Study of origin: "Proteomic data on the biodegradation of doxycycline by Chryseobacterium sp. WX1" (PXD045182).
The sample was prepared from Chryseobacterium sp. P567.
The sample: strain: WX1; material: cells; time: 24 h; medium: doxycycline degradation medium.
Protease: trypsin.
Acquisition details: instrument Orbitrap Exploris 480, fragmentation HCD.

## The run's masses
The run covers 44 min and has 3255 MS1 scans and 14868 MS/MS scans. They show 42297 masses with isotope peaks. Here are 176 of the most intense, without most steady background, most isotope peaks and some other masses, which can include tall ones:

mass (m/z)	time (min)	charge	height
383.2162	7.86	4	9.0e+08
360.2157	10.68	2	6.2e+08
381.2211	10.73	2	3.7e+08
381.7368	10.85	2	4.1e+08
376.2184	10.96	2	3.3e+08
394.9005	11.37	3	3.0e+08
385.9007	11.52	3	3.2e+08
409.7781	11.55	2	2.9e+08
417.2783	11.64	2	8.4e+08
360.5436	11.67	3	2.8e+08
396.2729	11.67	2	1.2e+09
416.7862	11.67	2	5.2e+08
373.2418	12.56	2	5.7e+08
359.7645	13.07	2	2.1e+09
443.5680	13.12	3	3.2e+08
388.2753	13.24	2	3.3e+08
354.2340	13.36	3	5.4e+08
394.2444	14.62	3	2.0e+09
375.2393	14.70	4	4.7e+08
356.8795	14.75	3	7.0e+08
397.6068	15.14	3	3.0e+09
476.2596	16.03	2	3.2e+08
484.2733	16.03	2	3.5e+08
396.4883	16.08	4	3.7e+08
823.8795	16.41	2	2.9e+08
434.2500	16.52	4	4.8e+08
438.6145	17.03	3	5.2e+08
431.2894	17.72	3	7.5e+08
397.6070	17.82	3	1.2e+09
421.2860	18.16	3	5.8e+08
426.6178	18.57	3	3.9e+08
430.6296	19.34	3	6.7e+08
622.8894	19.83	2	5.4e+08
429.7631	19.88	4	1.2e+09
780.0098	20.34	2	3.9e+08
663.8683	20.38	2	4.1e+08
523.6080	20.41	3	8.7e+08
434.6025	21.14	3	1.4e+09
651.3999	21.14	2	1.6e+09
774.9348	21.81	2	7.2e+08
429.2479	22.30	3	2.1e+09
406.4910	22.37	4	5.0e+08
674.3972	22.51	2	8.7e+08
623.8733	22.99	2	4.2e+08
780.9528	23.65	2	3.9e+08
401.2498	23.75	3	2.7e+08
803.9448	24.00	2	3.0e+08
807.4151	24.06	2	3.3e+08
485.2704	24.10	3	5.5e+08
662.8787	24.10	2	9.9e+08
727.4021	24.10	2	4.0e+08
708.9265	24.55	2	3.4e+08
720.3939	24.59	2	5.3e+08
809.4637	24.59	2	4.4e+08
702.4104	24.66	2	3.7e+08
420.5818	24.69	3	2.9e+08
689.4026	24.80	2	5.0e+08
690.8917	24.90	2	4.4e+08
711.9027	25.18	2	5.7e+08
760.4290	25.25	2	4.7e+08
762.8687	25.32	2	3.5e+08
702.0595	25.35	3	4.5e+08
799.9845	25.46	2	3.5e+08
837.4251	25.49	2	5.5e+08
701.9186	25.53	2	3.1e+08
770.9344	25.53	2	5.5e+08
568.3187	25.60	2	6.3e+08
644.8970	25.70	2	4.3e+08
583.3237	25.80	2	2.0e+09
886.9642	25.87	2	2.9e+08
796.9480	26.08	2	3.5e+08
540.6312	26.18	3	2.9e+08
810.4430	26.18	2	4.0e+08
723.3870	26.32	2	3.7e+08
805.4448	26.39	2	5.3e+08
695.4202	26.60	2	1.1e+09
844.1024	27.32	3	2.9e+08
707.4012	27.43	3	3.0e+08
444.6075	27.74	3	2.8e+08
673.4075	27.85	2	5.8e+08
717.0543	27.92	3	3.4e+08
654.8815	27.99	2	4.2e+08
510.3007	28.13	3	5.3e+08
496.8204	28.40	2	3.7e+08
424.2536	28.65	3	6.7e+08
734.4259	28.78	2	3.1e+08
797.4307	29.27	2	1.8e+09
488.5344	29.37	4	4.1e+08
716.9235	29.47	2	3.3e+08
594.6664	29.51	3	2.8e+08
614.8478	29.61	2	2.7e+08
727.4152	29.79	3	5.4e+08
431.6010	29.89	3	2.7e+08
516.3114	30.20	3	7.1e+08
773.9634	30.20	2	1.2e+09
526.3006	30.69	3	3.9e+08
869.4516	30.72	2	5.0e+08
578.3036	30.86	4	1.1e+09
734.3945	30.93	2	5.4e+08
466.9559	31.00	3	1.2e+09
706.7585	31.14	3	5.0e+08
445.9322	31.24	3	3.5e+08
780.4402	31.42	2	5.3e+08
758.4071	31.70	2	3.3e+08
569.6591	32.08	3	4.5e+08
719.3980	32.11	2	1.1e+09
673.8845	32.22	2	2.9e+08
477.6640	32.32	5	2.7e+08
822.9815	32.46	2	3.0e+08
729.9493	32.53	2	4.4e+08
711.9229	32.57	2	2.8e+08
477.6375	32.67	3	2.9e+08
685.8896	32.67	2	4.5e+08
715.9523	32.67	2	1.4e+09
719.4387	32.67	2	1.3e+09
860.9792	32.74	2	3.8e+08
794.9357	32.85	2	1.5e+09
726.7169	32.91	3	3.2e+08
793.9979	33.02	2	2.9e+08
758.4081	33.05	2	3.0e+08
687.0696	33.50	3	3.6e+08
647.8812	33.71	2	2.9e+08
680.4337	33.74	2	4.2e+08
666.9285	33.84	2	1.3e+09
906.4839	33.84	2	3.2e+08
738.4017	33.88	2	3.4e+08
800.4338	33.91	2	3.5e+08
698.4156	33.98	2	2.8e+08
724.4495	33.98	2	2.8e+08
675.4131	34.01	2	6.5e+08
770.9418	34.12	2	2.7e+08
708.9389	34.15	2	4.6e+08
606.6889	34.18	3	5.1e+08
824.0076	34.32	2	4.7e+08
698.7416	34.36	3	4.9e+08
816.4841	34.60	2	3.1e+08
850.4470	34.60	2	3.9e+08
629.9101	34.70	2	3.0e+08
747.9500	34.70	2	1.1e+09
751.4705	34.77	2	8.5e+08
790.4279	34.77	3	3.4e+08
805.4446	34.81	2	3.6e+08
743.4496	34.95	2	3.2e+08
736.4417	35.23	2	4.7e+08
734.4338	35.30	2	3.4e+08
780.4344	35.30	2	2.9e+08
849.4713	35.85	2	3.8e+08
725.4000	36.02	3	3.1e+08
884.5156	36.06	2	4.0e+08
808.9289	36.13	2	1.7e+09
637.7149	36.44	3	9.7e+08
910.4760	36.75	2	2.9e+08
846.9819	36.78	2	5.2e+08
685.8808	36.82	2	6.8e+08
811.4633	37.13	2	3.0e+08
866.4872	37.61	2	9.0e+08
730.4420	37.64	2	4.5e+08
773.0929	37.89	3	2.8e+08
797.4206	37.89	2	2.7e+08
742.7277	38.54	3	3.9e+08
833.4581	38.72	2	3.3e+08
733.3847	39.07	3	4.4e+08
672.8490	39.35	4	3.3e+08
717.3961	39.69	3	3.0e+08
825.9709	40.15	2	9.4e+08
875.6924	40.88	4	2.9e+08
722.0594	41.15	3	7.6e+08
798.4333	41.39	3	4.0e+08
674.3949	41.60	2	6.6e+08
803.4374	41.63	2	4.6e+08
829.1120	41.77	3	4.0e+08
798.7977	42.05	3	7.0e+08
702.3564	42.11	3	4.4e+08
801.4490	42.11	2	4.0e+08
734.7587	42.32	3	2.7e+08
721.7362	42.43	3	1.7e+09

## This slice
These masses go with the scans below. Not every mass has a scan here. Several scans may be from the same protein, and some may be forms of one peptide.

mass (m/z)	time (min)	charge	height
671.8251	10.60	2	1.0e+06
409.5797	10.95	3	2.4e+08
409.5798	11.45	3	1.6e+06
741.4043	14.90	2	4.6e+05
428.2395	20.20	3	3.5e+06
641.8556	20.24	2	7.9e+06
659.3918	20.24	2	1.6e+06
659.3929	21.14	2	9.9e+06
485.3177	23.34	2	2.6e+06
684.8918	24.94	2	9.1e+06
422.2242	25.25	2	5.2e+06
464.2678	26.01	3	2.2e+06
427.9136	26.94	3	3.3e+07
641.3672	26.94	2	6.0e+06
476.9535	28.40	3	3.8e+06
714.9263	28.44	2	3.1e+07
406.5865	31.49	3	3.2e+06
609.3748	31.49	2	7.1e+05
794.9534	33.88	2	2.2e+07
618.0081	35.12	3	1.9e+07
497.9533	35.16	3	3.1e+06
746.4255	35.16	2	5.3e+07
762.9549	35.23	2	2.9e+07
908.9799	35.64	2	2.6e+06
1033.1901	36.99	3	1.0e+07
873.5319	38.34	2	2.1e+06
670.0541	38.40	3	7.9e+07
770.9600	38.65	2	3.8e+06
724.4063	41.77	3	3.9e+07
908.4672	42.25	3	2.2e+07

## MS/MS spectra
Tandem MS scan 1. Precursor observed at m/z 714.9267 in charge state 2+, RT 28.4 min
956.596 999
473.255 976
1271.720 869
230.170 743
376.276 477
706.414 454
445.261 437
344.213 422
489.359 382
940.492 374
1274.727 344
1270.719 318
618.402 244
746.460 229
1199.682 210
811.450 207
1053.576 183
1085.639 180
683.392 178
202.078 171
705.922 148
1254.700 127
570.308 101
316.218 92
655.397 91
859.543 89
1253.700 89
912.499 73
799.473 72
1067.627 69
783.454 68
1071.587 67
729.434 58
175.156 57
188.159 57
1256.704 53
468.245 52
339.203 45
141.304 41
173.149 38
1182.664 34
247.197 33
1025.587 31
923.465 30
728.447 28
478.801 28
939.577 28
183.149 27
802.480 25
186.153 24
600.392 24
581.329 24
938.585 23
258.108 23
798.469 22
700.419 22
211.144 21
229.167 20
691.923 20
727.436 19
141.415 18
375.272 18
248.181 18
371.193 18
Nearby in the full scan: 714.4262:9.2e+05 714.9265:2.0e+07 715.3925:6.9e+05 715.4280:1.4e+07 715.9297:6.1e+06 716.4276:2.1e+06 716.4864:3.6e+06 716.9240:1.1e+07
Peaks accounted for:
* 376.276 = y(1)
* 489.359 = y(2)
* 618.402 = y(3)
* 746.460 = y(4)
* 859.543 = y(5)
* 956.596 = y(6)
* 478.801 = y(6)^2
* 1085.639 = y(7)
* 344.213 = b(1)
* 473.255 = b(2)
* 570.308 = b(3)
* 683.392 = b(4)
* 811.450 = b(5)
* 940.492 = b(6)
* 1053.576 = b(7)
* 600.392 = y(3)-18
* 728.447 = y(4)-18
* 729.434 = y(4)-17
* 938.585 = y(6)-18
* 939.577 = y(6)-17
* 1067.627 = y(7)-18
* 923.465 = b(6)-17
* 316.218 = a(1)
* 445.261 = a(2)
* 655.397 = a(4)
* 783.454 = a(5)
* 912.499 = a(6)
* 1025.587 = a(7)
* 705.922 = prec-18^2
* 706.414 = prec-17^2
* 183.149 = int PL-28
* 211.144 = int PL
* 258.108 = int QE
* 339.203 = int PLQ
* 371.193 = int LQE
* 468.245 = int EPLQ
* 581.329 = int PLQEL
* 230.170 = intact tag
Proposed peptide: (+229.16)-NEPLQELK(+229.16)
Estimated probability: 99%

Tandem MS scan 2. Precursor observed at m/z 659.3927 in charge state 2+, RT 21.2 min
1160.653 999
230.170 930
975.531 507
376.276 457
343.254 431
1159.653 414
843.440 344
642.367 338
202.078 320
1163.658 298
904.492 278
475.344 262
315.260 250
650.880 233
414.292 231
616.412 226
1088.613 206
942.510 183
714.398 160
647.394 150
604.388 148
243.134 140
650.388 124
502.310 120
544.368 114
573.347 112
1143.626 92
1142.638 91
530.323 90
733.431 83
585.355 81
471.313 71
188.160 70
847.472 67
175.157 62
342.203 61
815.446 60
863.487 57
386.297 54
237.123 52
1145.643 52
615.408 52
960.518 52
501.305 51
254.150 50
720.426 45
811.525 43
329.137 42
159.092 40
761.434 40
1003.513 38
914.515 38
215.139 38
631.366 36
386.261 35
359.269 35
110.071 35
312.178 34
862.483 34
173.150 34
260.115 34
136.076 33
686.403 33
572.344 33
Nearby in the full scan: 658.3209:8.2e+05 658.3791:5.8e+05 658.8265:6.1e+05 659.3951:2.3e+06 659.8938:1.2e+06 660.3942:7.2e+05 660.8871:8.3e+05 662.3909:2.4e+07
Peaks accounted for:
* 376.276 = y(1)
* 475.344 = y(2)
* 604.388 = y(3)
* 733.431 = y(4)
* 847.472 = y(5)
* 904.492 = y(6)
* 975.531 = y(7)
* 343.254 = b(1)
* 414.292 = b(2)
* 471.313 = b(3)
* 585.355 = b(4)
* 714.398 = b(5)
* 843.440 = b(6)
* 942.510 = b(7)
* 315.260 = a(1)
* 386.297 = a(2)
* 686.403 = a(5)
* 815.446 = a(6)
* 914.515 = a(7)
* 650.388 = prec-18^2
* 650.880 = prec-17^2
* 230.170 = intact tag
Proposed peptide: (+229.16)-LAGNEEVK(+229.16)
Estimated probability: 99%

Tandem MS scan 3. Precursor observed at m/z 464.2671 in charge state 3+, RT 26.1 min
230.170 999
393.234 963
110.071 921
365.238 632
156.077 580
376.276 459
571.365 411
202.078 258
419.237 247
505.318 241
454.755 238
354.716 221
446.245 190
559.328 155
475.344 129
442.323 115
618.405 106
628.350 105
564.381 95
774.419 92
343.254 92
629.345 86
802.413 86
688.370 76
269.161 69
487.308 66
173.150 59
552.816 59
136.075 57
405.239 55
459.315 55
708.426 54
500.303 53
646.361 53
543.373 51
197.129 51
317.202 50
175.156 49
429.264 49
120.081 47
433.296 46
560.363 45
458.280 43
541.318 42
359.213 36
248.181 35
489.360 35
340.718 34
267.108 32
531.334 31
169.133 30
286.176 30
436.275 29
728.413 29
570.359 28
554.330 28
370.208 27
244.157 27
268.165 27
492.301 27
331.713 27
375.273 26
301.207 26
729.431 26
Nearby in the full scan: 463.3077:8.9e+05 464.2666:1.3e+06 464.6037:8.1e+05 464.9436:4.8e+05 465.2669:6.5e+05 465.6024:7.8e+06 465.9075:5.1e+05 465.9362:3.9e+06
Peaks accounted for:
* 156.077 = y(1)
* 269.161 = y(2)
* 370.208 = y(3)
* 554.330 = y(5)
* 343.254 = b(1)
* 442.323 = b(2)
* 571.365 = b(3)
* 708.426 = b(4)
* 354.716 = b(4)^2
* 419.237 = b(5)^2
* 454.755 = b(6)^2
* 802.413 = y(7)-18
* 552.816 = b(8)-18^2
* 543.373 = a(3)
* 268.165 = int ALT-18
* 286.176 = int ALT
* 110.071 = H immonium
* 230.170 = intact tag
Proposed peptide: (+229.16)-LVEHEALTLH
Estimated probability: 99%

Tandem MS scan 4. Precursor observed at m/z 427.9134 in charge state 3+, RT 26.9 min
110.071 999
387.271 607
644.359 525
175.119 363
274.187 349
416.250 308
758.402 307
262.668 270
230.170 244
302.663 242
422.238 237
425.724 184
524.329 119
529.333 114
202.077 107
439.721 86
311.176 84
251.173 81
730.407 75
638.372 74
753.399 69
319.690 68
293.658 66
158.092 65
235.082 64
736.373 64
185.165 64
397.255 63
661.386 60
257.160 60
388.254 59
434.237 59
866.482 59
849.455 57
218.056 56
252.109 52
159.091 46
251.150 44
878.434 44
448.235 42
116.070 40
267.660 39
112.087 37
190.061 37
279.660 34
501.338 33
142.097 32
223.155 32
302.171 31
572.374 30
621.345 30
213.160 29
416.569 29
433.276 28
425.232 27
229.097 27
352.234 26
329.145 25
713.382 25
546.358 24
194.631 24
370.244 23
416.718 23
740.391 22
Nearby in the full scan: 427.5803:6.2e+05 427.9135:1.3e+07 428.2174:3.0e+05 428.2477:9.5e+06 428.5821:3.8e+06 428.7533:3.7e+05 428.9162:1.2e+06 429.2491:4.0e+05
Peaks accounted for:
* 175.119 = y(1)
* 274.187 = y(2)
* 387.271 = y(3)
* 524.329 = y(4)
* 262.668 = y(4)^2
* 638.372 = y(5)
* 319.690 = y(5)^2
* 753.399 = y(6)
* 866.482 = y(7)
* 416.250 = b(1)
* 529.333 = b(2)
* 644.359 = b(3)
* 758.402 = b(4)
* 448.235 = b(5)^2
* 158.092 = y(1)-17
* 257.160 = y(2)-17
* 370.244 = y(3)-17
* 621.345 = y(5)-17
* 311.176 = y(5)-17^2
* 736.373 = y(6)-17
* 849.455 = y(7)-17
* 425.232 = y(7)-17^2
* 740.391 = b(4)-18
* 878.434 = b(5)-17
* 439.721 = b(5)-17^2
* 388.254 = a(1)
* 501.338 = a(2)
* 730.407 = a(4)
* 422.238 = prec-17^3
* 185.165 = int LV-28
* 213.160 = int LV
* 223.155 = int HL-28
* 251.150 = int HL
* 252.109 = int NH
* 110.071 = H immonium
* 112.087 = R-17 immonium
* 159.091 = W immonium
* 230.170 = intact tag
Proposed peptide: (+229.16)-WIDNHLVR
Estimated probability: 99%

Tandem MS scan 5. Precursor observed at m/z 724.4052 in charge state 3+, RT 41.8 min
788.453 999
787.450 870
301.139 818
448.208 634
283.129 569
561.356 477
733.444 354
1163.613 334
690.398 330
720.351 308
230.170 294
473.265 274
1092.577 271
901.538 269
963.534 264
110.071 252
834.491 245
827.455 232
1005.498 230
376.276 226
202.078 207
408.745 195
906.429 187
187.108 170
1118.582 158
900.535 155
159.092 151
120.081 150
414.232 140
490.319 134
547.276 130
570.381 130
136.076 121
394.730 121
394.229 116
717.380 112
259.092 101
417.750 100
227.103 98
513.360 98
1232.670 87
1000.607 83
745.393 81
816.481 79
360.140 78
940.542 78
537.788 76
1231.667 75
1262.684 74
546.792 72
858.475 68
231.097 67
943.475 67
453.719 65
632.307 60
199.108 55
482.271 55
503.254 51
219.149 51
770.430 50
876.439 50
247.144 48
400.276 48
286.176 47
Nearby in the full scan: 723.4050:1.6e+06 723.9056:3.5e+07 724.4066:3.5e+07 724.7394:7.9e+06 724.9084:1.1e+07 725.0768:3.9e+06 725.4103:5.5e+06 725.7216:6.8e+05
Peaks accounted for:
* 376.276 = y(1)
* 561.356 = y(3)
* 690.398 = y(4)
* 827.455 = y(5)
* 414.232 = y(5)^2
* 940.542 = y(6)
* 720.351 = b(4)
* 906.429 = b(5)
* 1005.498 = b(6)
* 1118.582 = b(7)
* 1231.667 = b(8)
* 110.071 = H immonium
* 120.081 = F immonium
* 159.092 = W immonium
* 230.170 = intact tag
* 1232.670 = b(8) 13C
Proposed peptide: (+229.16)-NFNDWVLLIHEGQK(+229.16)
Estimated probability: 99%

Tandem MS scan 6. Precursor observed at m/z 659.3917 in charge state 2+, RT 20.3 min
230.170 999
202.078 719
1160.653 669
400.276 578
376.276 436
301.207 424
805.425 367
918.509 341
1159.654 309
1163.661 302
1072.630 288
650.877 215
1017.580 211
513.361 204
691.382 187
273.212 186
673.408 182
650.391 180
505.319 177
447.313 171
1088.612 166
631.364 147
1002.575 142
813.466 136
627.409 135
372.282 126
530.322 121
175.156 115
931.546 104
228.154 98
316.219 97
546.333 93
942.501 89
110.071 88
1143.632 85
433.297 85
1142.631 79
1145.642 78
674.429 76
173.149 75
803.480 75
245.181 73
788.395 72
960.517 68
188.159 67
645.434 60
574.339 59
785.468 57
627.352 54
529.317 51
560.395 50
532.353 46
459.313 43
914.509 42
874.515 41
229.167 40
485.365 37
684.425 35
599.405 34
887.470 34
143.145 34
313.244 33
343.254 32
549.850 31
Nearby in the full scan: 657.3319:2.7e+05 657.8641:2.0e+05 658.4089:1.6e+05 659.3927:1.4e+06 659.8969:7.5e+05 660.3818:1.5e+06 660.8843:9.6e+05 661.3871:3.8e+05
Peaks accounted for:
* 376.276 = y(1)
* 505.319 = y(2)
* 691.382 = y(4)
* 805.425 = y(5)
* 918.509 = y(6)
* 1017.580 = y(7)
* 301.207 = b(1)
* 400.276 = b(2)
* 513.361 = b(3)
* 627.409 = b(4)
* 684.425 = b(5)
* 813.466 = b(6)
* 942.501 = b(7)
* 788.395 = y(5)-17
* 273.212 = a(1)
* 372.282 = a(2)
* 485.365 = a(3)
* 599.405 = a(4)
* 785.468 = a(6)
* 914.509 = a(7)
* 650.391 = prec-18^2
* 650.877 = prec-17^2
* 230.170 = intact tag
Proposed peptide: (+229.16)-AVINGEEK(+229.16)
Estimated probability: 99%

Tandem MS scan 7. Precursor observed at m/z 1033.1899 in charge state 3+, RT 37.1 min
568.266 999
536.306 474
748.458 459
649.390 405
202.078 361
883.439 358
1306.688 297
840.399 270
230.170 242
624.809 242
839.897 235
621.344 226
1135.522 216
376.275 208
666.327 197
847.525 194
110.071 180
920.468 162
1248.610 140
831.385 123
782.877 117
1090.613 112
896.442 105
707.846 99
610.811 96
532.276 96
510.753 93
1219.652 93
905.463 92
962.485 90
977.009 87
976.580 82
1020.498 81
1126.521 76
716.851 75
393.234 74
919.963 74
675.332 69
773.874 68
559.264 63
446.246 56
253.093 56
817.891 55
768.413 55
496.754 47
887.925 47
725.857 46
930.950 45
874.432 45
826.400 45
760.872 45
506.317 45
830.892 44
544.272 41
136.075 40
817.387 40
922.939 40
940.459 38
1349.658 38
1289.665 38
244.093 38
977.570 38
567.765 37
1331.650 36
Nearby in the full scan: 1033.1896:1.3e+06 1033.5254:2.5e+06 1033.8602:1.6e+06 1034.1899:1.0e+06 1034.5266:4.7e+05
Peaks accounted for:
* 376.275 = y(1)
* 536.306 = y(2)
* 649.390 = y(3)
* 748.458 = y(4)
* 847.525 = y(5)
* 1090.613 = y(7)
* 1219.652 = y(8)
* 1306.688 = y(9)
* 393.234 = b(1)
* 506.317 = b(2)
* 621.344 = b(3)
* 768.413 = b(4)
* 883.439 = b(5)
* 1020.498 = b(6)
* 510.753 = b(6)^2
* 1135.522 = b(7)
* 568.266 = b(7)^2
* 1248.610 = b(8)
* 624.809 = b(8)^2
* 1349.658 = b(9)
* 675.332 = b(9)^2
* 725.857 = b(10)^2
* 782.877 = b(11)^2
* 839.897 = b(12)^2
* 896.442 = b(13)^2
* 1289.665 = y(9)-17
* 559.264 = b(7)-18^2
* 1331.650 = b(9)-18
* 666.327 = b(9)-18^2
* 716.851 = b(10)-18^2
* 773.874 = b(11)-18^2
* 830.892 = b(12)-18^2
* 831.385 = b(12)-17^2
* 887.925 = b(13)-17^2
* 930.950 = b(14)-18^2
* 244.093 = int EN
* 253.093 = int DH
* 110.071 = H immonium
* 136.075 = Y immonium
* 230.170 = intact tag
* 840.399 = b(12)^2 13C
Proposed peptide: (+229.16)-YIDFDHDITTNNISENEVVIC(+57.02)K(+229.16)
Estimated probability: 99%

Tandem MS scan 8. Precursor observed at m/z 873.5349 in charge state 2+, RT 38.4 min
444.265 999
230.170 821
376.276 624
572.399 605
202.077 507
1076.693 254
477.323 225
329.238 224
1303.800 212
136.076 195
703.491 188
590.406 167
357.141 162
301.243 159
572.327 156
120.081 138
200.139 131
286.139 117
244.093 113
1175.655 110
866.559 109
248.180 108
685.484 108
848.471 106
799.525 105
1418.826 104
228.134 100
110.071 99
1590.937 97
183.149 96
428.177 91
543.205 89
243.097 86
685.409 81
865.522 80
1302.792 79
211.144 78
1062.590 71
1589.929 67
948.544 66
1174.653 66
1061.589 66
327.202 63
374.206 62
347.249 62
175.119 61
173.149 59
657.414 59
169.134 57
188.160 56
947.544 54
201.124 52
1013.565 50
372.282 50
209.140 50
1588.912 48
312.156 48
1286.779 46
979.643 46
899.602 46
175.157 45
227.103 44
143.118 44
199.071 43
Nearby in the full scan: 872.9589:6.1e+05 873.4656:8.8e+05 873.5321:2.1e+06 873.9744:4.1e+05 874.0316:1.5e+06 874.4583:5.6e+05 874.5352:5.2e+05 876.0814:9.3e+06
Peaks accounted for:
* 376.276 = y(1)
* 572.399 = y(3)
* 685.484 = y(4)
* 799.525 = y(5)
* 1302.792 = y(9)
* 329.238 = b(1)
* 444.265 = b(2)
* 572.327 = b(3)
* 685.409 = b(4)
* 848.471 = b(5)
* 947.544 = b(6)
* 1061.589 = b(7)
* 1174.653 = b(8)
* 301.243 = a(1)
* 657.414 = a(4)
* 327.202 = int VNL
* 136.076 = Y immonium
* 230.170 = intact tag
* 1062.590 = b(7) 13C
Proposed peptide: (+229.16)-VN(+0.98)QIYVNLPVK(+229.16)
Estimated probability: 99%

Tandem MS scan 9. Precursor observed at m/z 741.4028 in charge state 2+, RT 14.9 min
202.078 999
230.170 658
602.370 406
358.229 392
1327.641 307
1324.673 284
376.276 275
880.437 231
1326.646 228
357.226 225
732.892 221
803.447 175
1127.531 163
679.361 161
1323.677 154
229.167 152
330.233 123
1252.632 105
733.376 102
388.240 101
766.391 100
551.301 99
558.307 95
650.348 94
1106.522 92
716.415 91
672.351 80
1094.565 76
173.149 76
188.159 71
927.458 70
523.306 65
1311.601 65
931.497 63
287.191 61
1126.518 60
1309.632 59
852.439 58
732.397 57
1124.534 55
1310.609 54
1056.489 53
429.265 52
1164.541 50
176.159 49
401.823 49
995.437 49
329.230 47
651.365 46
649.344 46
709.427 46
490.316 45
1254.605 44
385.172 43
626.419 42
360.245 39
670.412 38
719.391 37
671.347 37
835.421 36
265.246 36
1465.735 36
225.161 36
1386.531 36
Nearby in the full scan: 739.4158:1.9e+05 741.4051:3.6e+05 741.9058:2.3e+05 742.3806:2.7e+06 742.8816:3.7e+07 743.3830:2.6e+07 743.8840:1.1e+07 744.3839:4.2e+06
Peaks accounted for:
* 376.276 = y(1)
* 602.370 = y(3)
* 716.415 = y(4)
* 803.447 = y(5)
* 931.497 = y(6)
* 1094.565 = y(7)
* 287.191 = b(1)
* 388.240 = b(2)
* 551.301 = b(3)
* 679.361 = b(4)
* 766.391 = b(5)
* 880.437 = b(6)
* 1106.522 = b(8)
* 360.245 = a(2)
* 523.306 = a(3)
* 651.365 = a(4)
* 852.439 = a(6)
* 732.397 = prec-18^2
* 732.892 = prec-17^2
* 230.170 = intact tag
Proposed peptide: (+229.16)-GTYQSNPEK(+229.16)
Estimated probability: 99%

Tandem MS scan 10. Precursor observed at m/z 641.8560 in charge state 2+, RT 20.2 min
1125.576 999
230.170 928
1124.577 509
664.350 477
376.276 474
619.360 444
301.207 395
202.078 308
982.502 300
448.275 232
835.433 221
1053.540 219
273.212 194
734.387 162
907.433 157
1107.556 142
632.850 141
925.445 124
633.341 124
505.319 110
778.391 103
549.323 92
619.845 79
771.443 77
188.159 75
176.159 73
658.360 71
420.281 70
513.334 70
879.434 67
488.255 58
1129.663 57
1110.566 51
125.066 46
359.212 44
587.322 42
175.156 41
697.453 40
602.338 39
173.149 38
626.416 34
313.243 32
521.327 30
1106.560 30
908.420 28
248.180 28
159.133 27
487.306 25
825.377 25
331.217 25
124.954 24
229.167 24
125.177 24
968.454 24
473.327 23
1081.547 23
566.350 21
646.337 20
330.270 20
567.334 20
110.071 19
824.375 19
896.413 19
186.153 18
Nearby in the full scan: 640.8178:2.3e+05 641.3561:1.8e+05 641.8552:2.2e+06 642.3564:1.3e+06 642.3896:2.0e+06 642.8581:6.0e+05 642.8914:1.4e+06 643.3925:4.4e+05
Peaks accounted for:
* 376.276 = y(1)
* 505.319 = y(2)
* 619.360 = y(3)
* 734.387 = y(4)
* 835.433 = y(5)
* 982.502 = y(6)
* 301.207 = b(1)
* 448.275 = b(2)
* 549.323 = b(3)
* 664.350 = b(4)
* 778.391 = b(5)
* 907.433 = b(6)
* 487.306 = y(2)-18
* 602.338 = y(3)-17
* 646.337 = b(4)-18
* 273.212 = a(1)
* 420.281 = a(2)
* 521.327 = a(3)
* 879.434 = a(6)
* 632.850 = prec-18^2
* 633.341 = prec-17^2
* 230.170 = intact tag
Proposed peptide: (+229.16)-AFTDNEK(+229.16)
Estimated probability: 99%

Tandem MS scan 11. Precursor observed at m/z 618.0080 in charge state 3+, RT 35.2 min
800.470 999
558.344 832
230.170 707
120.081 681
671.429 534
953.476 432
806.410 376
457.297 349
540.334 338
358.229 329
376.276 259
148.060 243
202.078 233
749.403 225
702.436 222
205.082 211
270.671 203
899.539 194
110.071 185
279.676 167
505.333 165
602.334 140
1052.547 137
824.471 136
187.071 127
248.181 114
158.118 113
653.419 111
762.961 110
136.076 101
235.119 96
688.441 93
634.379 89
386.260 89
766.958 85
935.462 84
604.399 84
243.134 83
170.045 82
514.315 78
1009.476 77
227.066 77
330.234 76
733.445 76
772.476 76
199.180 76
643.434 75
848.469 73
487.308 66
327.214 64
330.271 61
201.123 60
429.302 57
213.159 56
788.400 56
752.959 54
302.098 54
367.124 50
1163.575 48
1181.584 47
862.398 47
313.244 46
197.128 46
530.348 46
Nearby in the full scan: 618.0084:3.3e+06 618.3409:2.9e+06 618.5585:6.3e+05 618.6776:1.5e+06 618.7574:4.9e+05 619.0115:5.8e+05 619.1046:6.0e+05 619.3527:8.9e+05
Peaks accounted for:
* 148.060 = y(1)
* 205.082 = y(2)
* 806.410 = y(5)
* 953.476 = y(6)
* 1052.547 = y(7)
* 1181.584 = y(8)
* 358.229 = b(1)
* 457.297 = b(2)
* 558.344 = b(3)
* 671.429 = b(4)
* 800.470 = b(5)
* 899.539 = b(6)
* 702.436 = b(8)^2
* 766.958 = b(9)^2
* 824.471 = b(10)^2
* 187.071 = y(2)-18
* 302.098 = y(3)-18
* 788.400 = y(5)-18
* 935.462 = y(6)-18
* 1163.575 = y(8)-18
* 540.334 = b(3)-18
* 653.419 = b(4)-18
* 330.234 = a(1)
* 429.302 = a(2)
* 530.348 = a(3)
* 643.434 = a(4)
* 772.476 = a(5)
* 201.123 = int VT
* 243.134 = int IE
* 487.308 = int K(+229.16)E
* 505.333 = int FK(+229.16)
* 602.334 = int K(+229.16)ED
* 604.399 = int VFK(+229.16)
* 634.379 = int FK(+229.16)E
* 733.445 = int EVFK(+229.16)
* 749.403 = int FK(+229.16)ED
* 120.081 = F immonium
* 230.170 = intact tag
Proposed peptide: (+229.16)-QVTIEVFK(+229.16)EDGE
Estimated probability: 99%

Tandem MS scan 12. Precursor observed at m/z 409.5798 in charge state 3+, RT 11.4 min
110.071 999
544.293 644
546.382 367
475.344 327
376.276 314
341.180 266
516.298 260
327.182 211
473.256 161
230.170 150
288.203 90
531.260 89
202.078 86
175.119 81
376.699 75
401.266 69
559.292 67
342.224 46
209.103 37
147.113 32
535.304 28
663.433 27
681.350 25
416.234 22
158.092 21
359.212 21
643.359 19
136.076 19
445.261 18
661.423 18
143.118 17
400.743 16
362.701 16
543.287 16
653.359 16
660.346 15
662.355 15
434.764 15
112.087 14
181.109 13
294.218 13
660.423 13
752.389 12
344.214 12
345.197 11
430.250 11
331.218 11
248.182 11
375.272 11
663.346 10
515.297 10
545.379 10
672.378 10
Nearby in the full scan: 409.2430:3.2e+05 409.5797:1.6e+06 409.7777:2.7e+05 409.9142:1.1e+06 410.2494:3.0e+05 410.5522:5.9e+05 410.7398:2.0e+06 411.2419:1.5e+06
Peaks accounted for:
* 376.276 = y(1)
* 475.344 = y(2)
* 546.382 = y(3)
* 342.224 = y(4)^2
* 434.764 = y(7)^2
* 359.212 = b(1)
* 416.234 = b(2)
* 473.256 = b(3)
* 544.293 = b(4)
* 681.350 = b(5)
* 341.180 = b(5)^2
* 752.389 = b(6)
* 376.699 = b(6)^2
* 663.346 = b(5)-18
* 331.218 = a(1)
* 445.261 = a(3)
* 516.298 = a(4)
* 653.359 = a(5)
* 181.109 = int AH-28
* 209.103 = int AH
* 110.071 = H immonium
* 230.170 = intact tag
Proposed peptide: (+229.16)-EGGAHAVK(+229.16)
Estimated probability: 99%

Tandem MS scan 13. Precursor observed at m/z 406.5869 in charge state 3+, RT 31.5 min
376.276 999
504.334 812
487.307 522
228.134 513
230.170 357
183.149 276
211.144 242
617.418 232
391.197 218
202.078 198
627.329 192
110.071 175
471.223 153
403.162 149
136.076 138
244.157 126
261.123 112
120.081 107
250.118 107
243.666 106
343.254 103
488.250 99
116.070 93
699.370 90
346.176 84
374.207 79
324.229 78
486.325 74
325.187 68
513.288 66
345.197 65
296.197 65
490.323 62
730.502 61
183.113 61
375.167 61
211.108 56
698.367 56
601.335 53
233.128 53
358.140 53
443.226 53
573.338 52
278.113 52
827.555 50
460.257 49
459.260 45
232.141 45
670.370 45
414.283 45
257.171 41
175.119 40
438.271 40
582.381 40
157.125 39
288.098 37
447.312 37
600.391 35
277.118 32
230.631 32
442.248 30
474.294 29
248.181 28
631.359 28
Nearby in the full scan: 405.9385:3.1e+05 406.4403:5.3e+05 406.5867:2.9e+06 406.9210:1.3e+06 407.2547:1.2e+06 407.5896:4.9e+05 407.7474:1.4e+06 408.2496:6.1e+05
Peaks accounted for:
* 376.276 = y(1)
* 504.334 = y(2)
* 617.418 = y(3)
* 730.502 = y(4)
* 827.555 = y(5)
* 414.283 = y(5)^2
* 391.197 = b(3)
* 488.250 = b(4)
* 601.335 = b(5)
* 486.325 = y(2)-18
* 487.307 = y(2)-17
* 244.157 = y(2)-17^2
* 600.391 = y(3)-17
* 471.223 = b(4)-17
* 460.257 = a(4)
* 573.338 = a(5)
* 183.149 = int PL-28
* 211.144 = int PL
* 324.229 = int PLL
* 136.076 = Y immonium
* 230.170 = intact tag
Proposed peptide: VYQPLLQK(+229.16)
Estimated probability: 95%

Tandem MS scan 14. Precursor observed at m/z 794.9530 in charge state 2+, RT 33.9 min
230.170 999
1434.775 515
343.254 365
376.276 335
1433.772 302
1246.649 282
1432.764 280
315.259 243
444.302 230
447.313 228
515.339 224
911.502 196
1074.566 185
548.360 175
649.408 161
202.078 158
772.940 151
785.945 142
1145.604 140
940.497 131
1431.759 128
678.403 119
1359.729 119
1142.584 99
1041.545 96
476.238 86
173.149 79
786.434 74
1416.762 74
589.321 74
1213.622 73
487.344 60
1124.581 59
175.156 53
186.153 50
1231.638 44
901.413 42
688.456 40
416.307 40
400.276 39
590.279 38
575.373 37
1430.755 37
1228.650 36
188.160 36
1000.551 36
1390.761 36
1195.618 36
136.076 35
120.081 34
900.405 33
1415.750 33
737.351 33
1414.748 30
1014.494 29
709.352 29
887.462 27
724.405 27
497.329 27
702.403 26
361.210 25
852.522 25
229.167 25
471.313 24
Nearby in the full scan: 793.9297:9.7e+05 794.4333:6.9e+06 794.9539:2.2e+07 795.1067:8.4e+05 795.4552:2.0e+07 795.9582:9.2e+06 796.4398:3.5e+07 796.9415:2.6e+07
Peaks accounted for:
* 376.276 = y(1)
* 447.313 = y(2)
* 548.360 = y(3)
* 649.408 = y(4)
* 911.502 = y(6)
* 1074.566 = y(7)
* 1145.604 = y(8)
* 1246.649 = y(9)
* 343.254 = b(1)
* 444.302 = b(2)
* 515.339 = b(3)
* 678.403 = b(4)
* 940.497 = b(6)
* 1041.545 = b(7)
* 1142.584 = b(8)
* 1213.622 = b(9)
* 1228.650 = y(9)-18
* 497.329 = b(3)-18
* 1124.581 = b(8)-18
* 1195.618 = b(9)-18
* 315.259 = a(1)
* 416.307 = a(2)
* 487.344 = a(3)
* 785.945 = prec-18^2
* 786.434 = prec-17^2
* 120.081 = F immonium
* 136.076 = Y immonium
* 230.170 = intact tag
Proposed peptide: (+229.16)-LTAYDFTTAK(+229.16)
Estimated probability: 99%

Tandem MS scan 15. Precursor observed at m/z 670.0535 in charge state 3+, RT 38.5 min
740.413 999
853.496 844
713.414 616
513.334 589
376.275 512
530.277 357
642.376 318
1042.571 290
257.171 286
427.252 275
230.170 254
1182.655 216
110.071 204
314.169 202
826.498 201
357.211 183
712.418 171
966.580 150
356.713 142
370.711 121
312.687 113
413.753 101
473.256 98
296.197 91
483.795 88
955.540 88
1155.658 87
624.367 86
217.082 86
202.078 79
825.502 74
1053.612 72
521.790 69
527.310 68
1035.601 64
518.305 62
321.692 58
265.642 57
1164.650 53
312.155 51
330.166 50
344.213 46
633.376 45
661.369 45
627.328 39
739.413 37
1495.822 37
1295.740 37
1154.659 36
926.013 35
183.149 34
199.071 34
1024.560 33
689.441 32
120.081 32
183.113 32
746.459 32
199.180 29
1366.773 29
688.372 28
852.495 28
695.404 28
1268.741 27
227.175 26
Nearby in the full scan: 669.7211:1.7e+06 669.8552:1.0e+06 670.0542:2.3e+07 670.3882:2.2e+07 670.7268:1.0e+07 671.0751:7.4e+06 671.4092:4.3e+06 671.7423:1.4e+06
Peaks accounted for: none made
Proposed peptide: unidentified

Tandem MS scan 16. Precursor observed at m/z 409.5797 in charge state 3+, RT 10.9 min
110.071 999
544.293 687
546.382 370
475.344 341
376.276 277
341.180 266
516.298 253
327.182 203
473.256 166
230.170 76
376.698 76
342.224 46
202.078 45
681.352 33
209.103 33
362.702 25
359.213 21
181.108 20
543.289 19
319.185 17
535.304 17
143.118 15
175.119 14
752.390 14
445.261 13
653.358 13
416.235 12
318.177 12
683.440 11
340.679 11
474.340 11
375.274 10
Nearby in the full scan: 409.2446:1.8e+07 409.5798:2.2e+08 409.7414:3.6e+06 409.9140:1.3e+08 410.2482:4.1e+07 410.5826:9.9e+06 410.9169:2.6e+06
Same precursor as scan 12. Shared peaks include scan 12's b(5), b(5)^2, b(6), b(6)^2, y(1), y(2), y(3) and y(4)^2.
Peaks accounted for:
* 376.276 = y(1)
* 475.344 = y(2)
* 546.382 = y(3)
* 683.440 = y(4)
* 342.224 = y(4)^2
* 359.213 = b(1)
* 416.235 = b(2)
* 473.256 = b(3)
* 544.293 = b(4)
* 681.352 = b(5)
* 341.180 = b(5)^2
* 752.390 = b(6)
* 376.698 = b(6)^2
* 445.261 = a(3)
* 516.298 = a(4)
* 653.358 = a(5)
* 181.108 = int AH-28
* 209.103 = int AH
* 110.071 = H immonium
* 230.170 = intact tag
Proposed peptide: (+229.16)-EGGAHAVK(+229.16)
Estimated probability: 99%

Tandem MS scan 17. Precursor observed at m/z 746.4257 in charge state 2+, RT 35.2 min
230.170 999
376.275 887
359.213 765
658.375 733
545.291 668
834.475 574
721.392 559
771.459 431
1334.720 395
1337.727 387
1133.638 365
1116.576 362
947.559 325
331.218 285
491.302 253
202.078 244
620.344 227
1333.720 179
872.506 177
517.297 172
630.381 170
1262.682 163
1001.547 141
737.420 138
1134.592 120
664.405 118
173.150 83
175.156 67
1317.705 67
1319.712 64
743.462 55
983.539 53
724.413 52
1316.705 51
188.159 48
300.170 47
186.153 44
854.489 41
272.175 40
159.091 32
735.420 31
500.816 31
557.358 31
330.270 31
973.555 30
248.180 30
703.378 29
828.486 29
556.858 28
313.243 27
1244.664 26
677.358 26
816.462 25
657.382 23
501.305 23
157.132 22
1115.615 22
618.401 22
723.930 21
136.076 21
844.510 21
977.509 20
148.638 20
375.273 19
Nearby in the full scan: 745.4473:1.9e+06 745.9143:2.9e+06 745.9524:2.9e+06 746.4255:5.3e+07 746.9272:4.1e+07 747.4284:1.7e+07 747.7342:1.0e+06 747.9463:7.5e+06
Peaks accounted for:
* 376.275 = y(1)
* 491.302 = y(2)
* 620.344 = y(3)
* 721.392 = y(4)
* 834.475 = y(5)
* 947.559 = y(6)
* 1133.638 = y(7)
* 359.213 = b(1)
* 545.291 = b(2)
* 658.375 = b(3)
* 771.459 = b(4)
* 872.506 = b(5)
* 1001.547 = b(6)
* 1116.576 = b(7)
* 703.378 = y(4)-18
* 816.462 = y(5)-18
* 854.489 = b(5)-18
* 983.539 = b(6)-18
* 331.218 = a(1)
* 517.297 = a(2)
* 630.381 = a(3)
* 743.462 = a(4)
* 844.510 = a(5)
* 973.555 = a(6)
* 737.420 = prec-18^2
* 272.175 = int WL-28
* 300.170 = int WL
* 159.091 = W immonium
* 230.170 = intact tag
Proposed peptide: (+229.16)-EWLLTEDK(+229.16)
Estimated probability: 99%

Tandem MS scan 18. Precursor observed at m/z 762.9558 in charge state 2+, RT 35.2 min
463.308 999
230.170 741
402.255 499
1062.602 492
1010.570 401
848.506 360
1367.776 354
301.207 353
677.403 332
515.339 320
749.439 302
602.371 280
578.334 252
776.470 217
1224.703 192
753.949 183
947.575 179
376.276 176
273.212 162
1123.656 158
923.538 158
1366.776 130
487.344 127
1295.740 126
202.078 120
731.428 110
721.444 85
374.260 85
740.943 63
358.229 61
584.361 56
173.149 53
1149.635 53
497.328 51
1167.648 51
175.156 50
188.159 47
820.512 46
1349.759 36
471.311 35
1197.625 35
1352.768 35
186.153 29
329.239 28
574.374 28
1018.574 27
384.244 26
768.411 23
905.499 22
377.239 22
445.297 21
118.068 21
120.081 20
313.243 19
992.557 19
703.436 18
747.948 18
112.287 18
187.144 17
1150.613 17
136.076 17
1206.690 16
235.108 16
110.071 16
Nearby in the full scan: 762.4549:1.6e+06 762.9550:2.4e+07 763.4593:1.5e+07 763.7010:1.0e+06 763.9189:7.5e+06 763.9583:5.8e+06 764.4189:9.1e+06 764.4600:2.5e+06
Peaks accounted for:
* 376.276 = y(1)
* 463.308 = y(2)
* 578.334 = y(3)
* 677.403 = y(4)
* 776.470 = y(5)
* 923.538 = y(6)
* 1010.570 = y(7)
* 1123.656 = y(8)
* 1224.703 = y(9)
* 301.207 = b(1)
* 402.255 = b(2)
* 515.339 = b(3)
* 602.371 = b(4)
* 749.439 = b(5)
* 848.506 = b(6)
* 947.575 = b(7)
* 1062.602 = b(8)
* 1149.635 = b(9)
* 445.297 = y(2)-18
* 992.557 = y(7)-18
* 1206.690 = y(9)-18
* 384.244 = b(2)-18
* 497.328 = b(3)-18
* 584.361 = b(4)-18
* 731.428 = b(5)-18
* 273.212 = a(1)
* 374.260 = a(2)
* 487.344 = a(3)
* 574.374 = a(4)
* 721.444 = a(5)
* 820.512 = a(6)
* 753.949 = prec-18^2
* 235.108 = int SF
* 120.081 = F immonium
* 230.170 = intact tag
Proposed peptide: (+229.16)-ATLSFVVDSK(+229.16)
Estimated probability: 50%
Other contenders: (+229.16)-ATISFVVDSK(+229.16) (50%)
The sequence fits with Ile and with Leu.

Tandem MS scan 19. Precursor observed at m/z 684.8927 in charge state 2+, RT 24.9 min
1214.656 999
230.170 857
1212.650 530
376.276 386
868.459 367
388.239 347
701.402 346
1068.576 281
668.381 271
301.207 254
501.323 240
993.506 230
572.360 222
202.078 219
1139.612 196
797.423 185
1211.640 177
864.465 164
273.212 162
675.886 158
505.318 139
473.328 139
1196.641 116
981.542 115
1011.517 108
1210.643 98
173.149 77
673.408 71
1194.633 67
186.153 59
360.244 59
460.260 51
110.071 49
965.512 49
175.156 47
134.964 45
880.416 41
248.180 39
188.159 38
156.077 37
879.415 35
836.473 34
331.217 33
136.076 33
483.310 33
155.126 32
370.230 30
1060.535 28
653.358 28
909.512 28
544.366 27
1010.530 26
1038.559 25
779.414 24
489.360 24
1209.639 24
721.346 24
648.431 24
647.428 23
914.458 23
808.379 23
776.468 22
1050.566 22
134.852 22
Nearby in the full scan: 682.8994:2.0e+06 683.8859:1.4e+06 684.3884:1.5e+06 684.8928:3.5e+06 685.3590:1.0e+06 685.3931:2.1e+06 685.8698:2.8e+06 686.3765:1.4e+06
Peaks accounted for:
* 376.276 = y(1)
* 505.318 = y(2)
* 668.381 = y(3)
* 868.459 = y(5)
* 981.542 = y(6)
* 1068.576 = y(7)
* 301.207 = b(1)
* 388.239 = b(2)
* 501.323 = b(3)
* 701.402 = b(5)
* 864.465 = b(6)
* 993.506 = b(7)
* 1050.566 = y(7)-18
* 370.230 = b(2)-18
* 483.310 = b(3)-18
* 273.212 = a(1)
* 360.244 = a(2)
* 473.328 = a(3)
* 673.408 = a(5)
* 836.473 = a(6)
* 965.512 = a(7)
* 675.886 = prec-18^2
* 136.076 = Y immonium
* 230.170 = intact tag
Proposed peptide: (+229.16)-ASLEAYEK(+229.16)
Estimated probability: 25%
Other contenders: (+229.16)-ALSAEYEK(+229.16) (25%); other (50%)

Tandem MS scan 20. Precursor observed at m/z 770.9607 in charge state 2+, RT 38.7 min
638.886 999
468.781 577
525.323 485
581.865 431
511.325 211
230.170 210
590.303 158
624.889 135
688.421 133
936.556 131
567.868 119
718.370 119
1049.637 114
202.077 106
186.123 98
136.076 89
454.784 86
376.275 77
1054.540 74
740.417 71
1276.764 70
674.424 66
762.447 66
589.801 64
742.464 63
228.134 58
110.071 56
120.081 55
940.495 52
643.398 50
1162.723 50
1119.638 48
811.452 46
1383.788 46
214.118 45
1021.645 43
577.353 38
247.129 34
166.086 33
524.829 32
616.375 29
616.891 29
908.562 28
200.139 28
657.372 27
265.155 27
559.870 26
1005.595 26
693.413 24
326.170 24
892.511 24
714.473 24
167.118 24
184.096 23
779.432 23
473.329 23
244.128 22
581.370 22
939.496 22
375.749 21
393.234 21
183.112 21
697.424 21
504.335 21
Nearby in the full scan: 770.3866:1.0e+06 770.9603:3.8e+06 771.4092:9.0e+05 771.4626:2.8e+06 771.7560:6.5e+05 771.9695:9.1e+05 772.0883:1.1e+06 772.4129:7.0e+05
Peaks accounted for:
* 166.086 = y(1)
* 265.155 = y(2)
* 393.234 = b(1)
* 936.556 = b(4)
* 468.781 = b(4)^2
* 1049.637 = b(5)
* 525.323 = b(5)^2
* 1162.723 = b(6)
* 581.865 = b(6)^2
* 1276.764 = b(7)
* 638.886 = b(7)^2
* 688.421 = b(8)^2
* 908.562 = a(4)
* 1021.645 = a(5)
* 762.447 = prec-17^2
* 186.123 = int NV-28
* 200.139 = int IN-28
* 214.118 = int NV
* 228.134 = int IN
* 120.081 = F immonium
* 136.076 = Y immonium
* 230.170 = intact tag
Proposed peptide: (+229.16)-YK(+229.16)GEIINVF
Estimated probability: 99%

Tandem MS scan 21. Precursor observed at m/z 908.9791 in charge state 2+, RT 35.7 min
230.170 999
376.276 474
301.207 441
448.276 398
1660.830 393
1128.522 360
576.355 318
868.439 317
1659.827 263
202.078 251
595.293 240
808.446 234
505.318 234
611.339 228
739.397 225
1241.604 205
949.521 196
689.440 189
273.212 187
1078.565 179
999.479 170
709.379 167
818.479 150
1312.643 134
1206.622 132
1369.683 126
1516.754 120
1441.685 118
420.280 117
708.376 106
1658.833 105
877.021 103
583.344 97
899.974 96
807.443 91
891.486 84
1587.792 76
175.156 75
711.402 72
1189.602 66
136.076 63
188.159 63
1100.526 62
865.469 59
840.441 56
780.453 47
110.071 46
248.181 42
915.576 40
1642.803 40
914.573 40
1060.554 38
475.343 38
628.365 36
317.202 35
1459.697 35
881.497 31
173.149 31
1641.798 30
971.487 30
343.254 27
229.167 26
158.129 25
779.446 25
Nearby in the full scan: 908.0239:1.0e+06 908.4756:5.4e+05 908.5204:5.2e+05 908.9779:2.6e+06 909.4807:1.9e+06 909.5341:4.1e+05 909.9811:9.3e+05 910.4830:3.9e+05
Peaks accounted for:
* 376.276 = y(1)
* 505.318 = y(2)
* 576.355 = y(3)
* 689.440 = y(4)
* 818.479 = y(5)
* 949.521 = y(6)
* 1078.565 = y(7)
* 1206.622 = y(8)
* 1369.683 = y(9)
* 1516.754 = y(10)
* 301.207 = b(1)
* 448.276 = b(2)
* 611.339 = b(3)
* 739.397 = b(4)
* 868.439 = b(5)
* 999.479 = b(6)
* 1128.522 = b(7)
* 1241.604 = b(8)
* 1312.643 = b(9)
* 1441.685 = b(10)
* 1060.554 = y(7)-18
* 1189.602 = y(8)-17
* 273.212 = a(1)
* 420.280 = a(2)
* 583.344 = a(3)
* 711.402 = a(4)
* 840.441 = a(5)
* 971.487 = a(6)
* 1100.526 = a(7)
* 899.974 = prec-18^2
* 136.076 = Y immonium
* 230.170 = intact tag
Proposed peptide: (+229.16)-AFYQEMEIAEK(+229.16)
Estimated probability: 99%

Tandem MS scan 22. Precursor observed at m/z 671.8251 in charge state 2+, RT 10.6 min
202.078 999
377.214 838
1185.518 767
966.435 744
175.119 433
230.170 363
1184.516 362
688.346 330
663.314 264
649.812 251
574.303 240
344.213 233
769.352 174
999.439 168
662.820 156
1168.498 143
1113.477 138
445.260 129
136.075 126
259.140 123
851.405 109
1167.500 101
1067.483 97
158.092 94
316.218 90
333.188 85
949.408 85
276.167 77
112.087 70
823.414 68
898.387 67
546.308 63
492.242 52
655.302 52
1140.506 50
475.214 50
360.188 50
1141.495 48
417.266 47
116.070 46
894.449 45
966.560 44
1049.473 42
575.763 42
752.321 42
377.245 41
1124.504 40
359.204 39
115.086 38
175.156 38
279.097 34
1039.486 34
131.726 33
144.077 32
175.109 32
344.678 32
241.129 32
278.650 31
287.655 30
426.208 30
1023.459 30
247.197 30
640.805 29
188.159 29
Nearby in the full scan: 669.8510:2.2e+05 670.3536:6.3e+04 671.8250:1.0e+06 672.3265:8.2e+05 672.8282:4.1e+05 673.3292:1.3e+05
Peaks accounted for:
* 175.119 = y(1)
* 276.167 = y(2)
* 377.214 = y(3)
* 492.242 = y(4)
* 655.302 = y(5)
* 769.352 = y(6)
* 898.387 = y(7)
* 999.439 = y(8)
* 344.213 = b(1)
* 445.260 = b(2)
* 574.303 = b(3)
* 688.346 = b(4)
* 851.405 = b(5)
* 966.435 = b(6)
* 1067.483 = b(7)
* 158.092 = y(1)-17
* 259.140 = y(2)-17
* 359.204 = y(3)-18
* 360.188 = y(3)-17
* 475.214 = y(4)-17
* 752.321 = y(6)-17
* 949.408 = b(6)-17
* 1049.473 = b(7)-18
* 316.218 = a(1)
* 417.266 = a(2)
* 546.308 = a(3)
* 823.414 = a(5)
* 1039.486 = a(7)
* 662.820 = prec-18^2
* 663.314 = prec-17^2
* 279.097 = int YD
* 112.087 = R-17 immonium
* 136.075 = Y immonium
* 230.170 = intact tag
Proposed peptide: (+229.16)-NTENYDTTR
Estimated probability: 99%

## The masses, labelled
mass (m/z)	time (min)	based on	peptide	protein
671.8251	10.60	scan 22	(+229.16)-NTENYDTTR	Endonuclease (A0A411DKG4)
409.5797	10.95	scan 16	(+229.16)-EGGAHAVK(+229.16)	panB
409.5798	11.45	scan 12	(+229.16)-EGGAHAVK(+229.16)	panB
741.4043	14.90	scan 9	(+229.16)-GTYQSNPEK(+229.16)	panB
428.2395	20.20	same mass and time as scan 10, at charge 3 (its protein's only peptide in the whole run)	(+229.16)-AFTDNEK(+229.16)	gldG (rests on one peptide)
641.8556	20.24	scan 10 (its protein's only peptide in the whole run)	(+229.16)-AFTDNEK(+229.16)	gldG (rests on one peptide)
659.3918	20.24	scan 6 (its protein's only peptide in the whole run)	(+229.16)-AVINGEEK(+229.16)	fmt (rests on one peptide)
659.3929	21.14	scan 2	(+229.16)-LAGNEEVK(+229.16)	Diphosphomevalonate decarboxylase (A0A411DIY6)
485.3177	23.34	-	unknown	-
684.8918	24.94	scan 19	(+229.16)-ASLEAYEK(+229.16) (only a guess)	-
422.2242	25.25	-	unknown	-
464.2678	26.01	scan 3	(+229.16)-LVEHEALTLH	Diphosphomevalonate decarboxylase (A0A411DIY6)
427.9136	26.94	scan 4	(+229.16)-WIDNHLVR	Phosphoheptose isomerase (A0A1Z3VY43)
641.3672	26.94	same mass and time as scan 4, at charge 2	(+229.16)-WIDNHLVR	Phosphoheptose isomerase (A0A1Z3VY43)
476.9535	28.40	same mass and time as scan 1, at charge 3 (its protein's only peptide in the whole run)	(+229.16)-NEPLQELK(+229.16)	1,4-alpha-glucan branching protein (A0A0N0ZUE2) (rests on one peptide)
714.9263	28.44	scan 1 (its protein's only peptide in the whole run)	(+229.16)-NEPLQELK(+229.16)	1,4-alpha-glucan branching protein (A0A0N0ZUE2) (rests on one peptide)
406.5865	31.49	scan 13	VYQPLLQK(+229.16)	a variant or close relative of CusA/CzcA family heavy metal efflux RND transporter (A0A411DNN5)
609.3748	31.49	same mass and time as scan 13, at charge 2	VYQPLLQK(+229.16)	a variant or close relative of CusA/CzcA family heavy metal efflux RND transporter (A0A411DNN5)
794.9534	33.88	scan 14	(+229.16)-LTAYDFTTAK(+229.16)	panB
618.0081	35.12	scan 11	(+229.16)-QVTIEVFK(+229.16)EDGE	Phosphoheptose isomerase (A0A1Z3VY43)
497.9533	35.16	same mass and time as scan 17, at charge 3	(+229.16)-EWLLTEDK(+229.16)	Uncharacterized protein (A0A1Z3W762)
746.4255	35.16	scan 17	(+229.16)-EWLLTEDK(+229.16)	Uncharacterized protein (A0A1Z3W762)
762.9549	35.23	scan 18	(+229.16)-ATLSFVVDSK(+229.16) (I or L uncertain)	Uncharacterized protein (A0A1Z3W762)
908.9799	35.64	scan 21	(+229.16)-AFYQEMEIAEK(+229.16)	CusA/CzcA family heavy metal efflux RND transporter (A0A411DNN5)
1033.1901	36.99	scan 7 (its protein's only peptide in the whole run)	(+229.16)-YIDFDHDITTNNISENEVVIC(+57.02)K(+229.16)	TssN family type VI secretion system protein (A0A411DMX2) (rests on one peptide)
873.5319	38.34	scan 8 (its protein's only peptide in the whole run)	(+229.16)-VN(+0.98)QIYVNLPVK(+229.16)	Glyoxalase/bleomycin resistance/extradiol dioxygenase family protein (A0A411DM59) (rests on one peptide)
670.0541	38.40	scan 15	unknown	-
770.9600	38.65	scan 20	(+229.16)-YK(+229.16)GEIINVF	Endonuclease (A0A411DKG4)
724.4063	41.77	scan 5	(+229.16)-NFNDWVLLIHEGQK(+229.16)	Diphosphomevalonate decarboxylase (A0A411DIY6)
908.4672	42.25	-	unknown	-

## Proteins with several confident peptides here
- Scans 2, 3 and 5: 3 peptides of Diphosphomevalonate decarboxylase (EU348_03690, A0A411DIY6, Chryseobacterium indologenes). These scans cover residues 73-80, 202-215 and 261-270 of its 352 residues.
- Scans 4 and 11: 2 peptides of Phosphoheptose isomerase (EG352_22690, A0A1Z3VY43, Chryseobacterium indologenes). These scans cover residues 103-110 and 125-136 of its 136 residues.
- Scans 9, 12, 14 and 16: 3 peptides of 3-methyl-2-oxobutanoate hydroxymethyltransferase (panB, A0A411DP04, Chryseobacterium indologenes). These scans cover residues 28-37, 94-102 and 113-120 of its 271 residues.
- Scans 13 and 21: 2 peptides of CusA/CzcA family heavy metal efflux RND transporter (EU348_12650, A0A411DNN5, Chryseobacterium indologenes) or of its close relatives.
- Scans 17 and 18: 2 peptides of Uncharacterized protein (EG352_15380, A0A1Z3W762, Chryseobacterium indologenes). These scans cover residues 52-59 and 123-132 of its 188 residues.
- Scans 20 and 22: 2 peptides of Endonuclease (EU348_06530, A0A411DKG4, Chryseobacterium indologenes). These scans cover residues 129-137 and 146-154 of its 311 residues.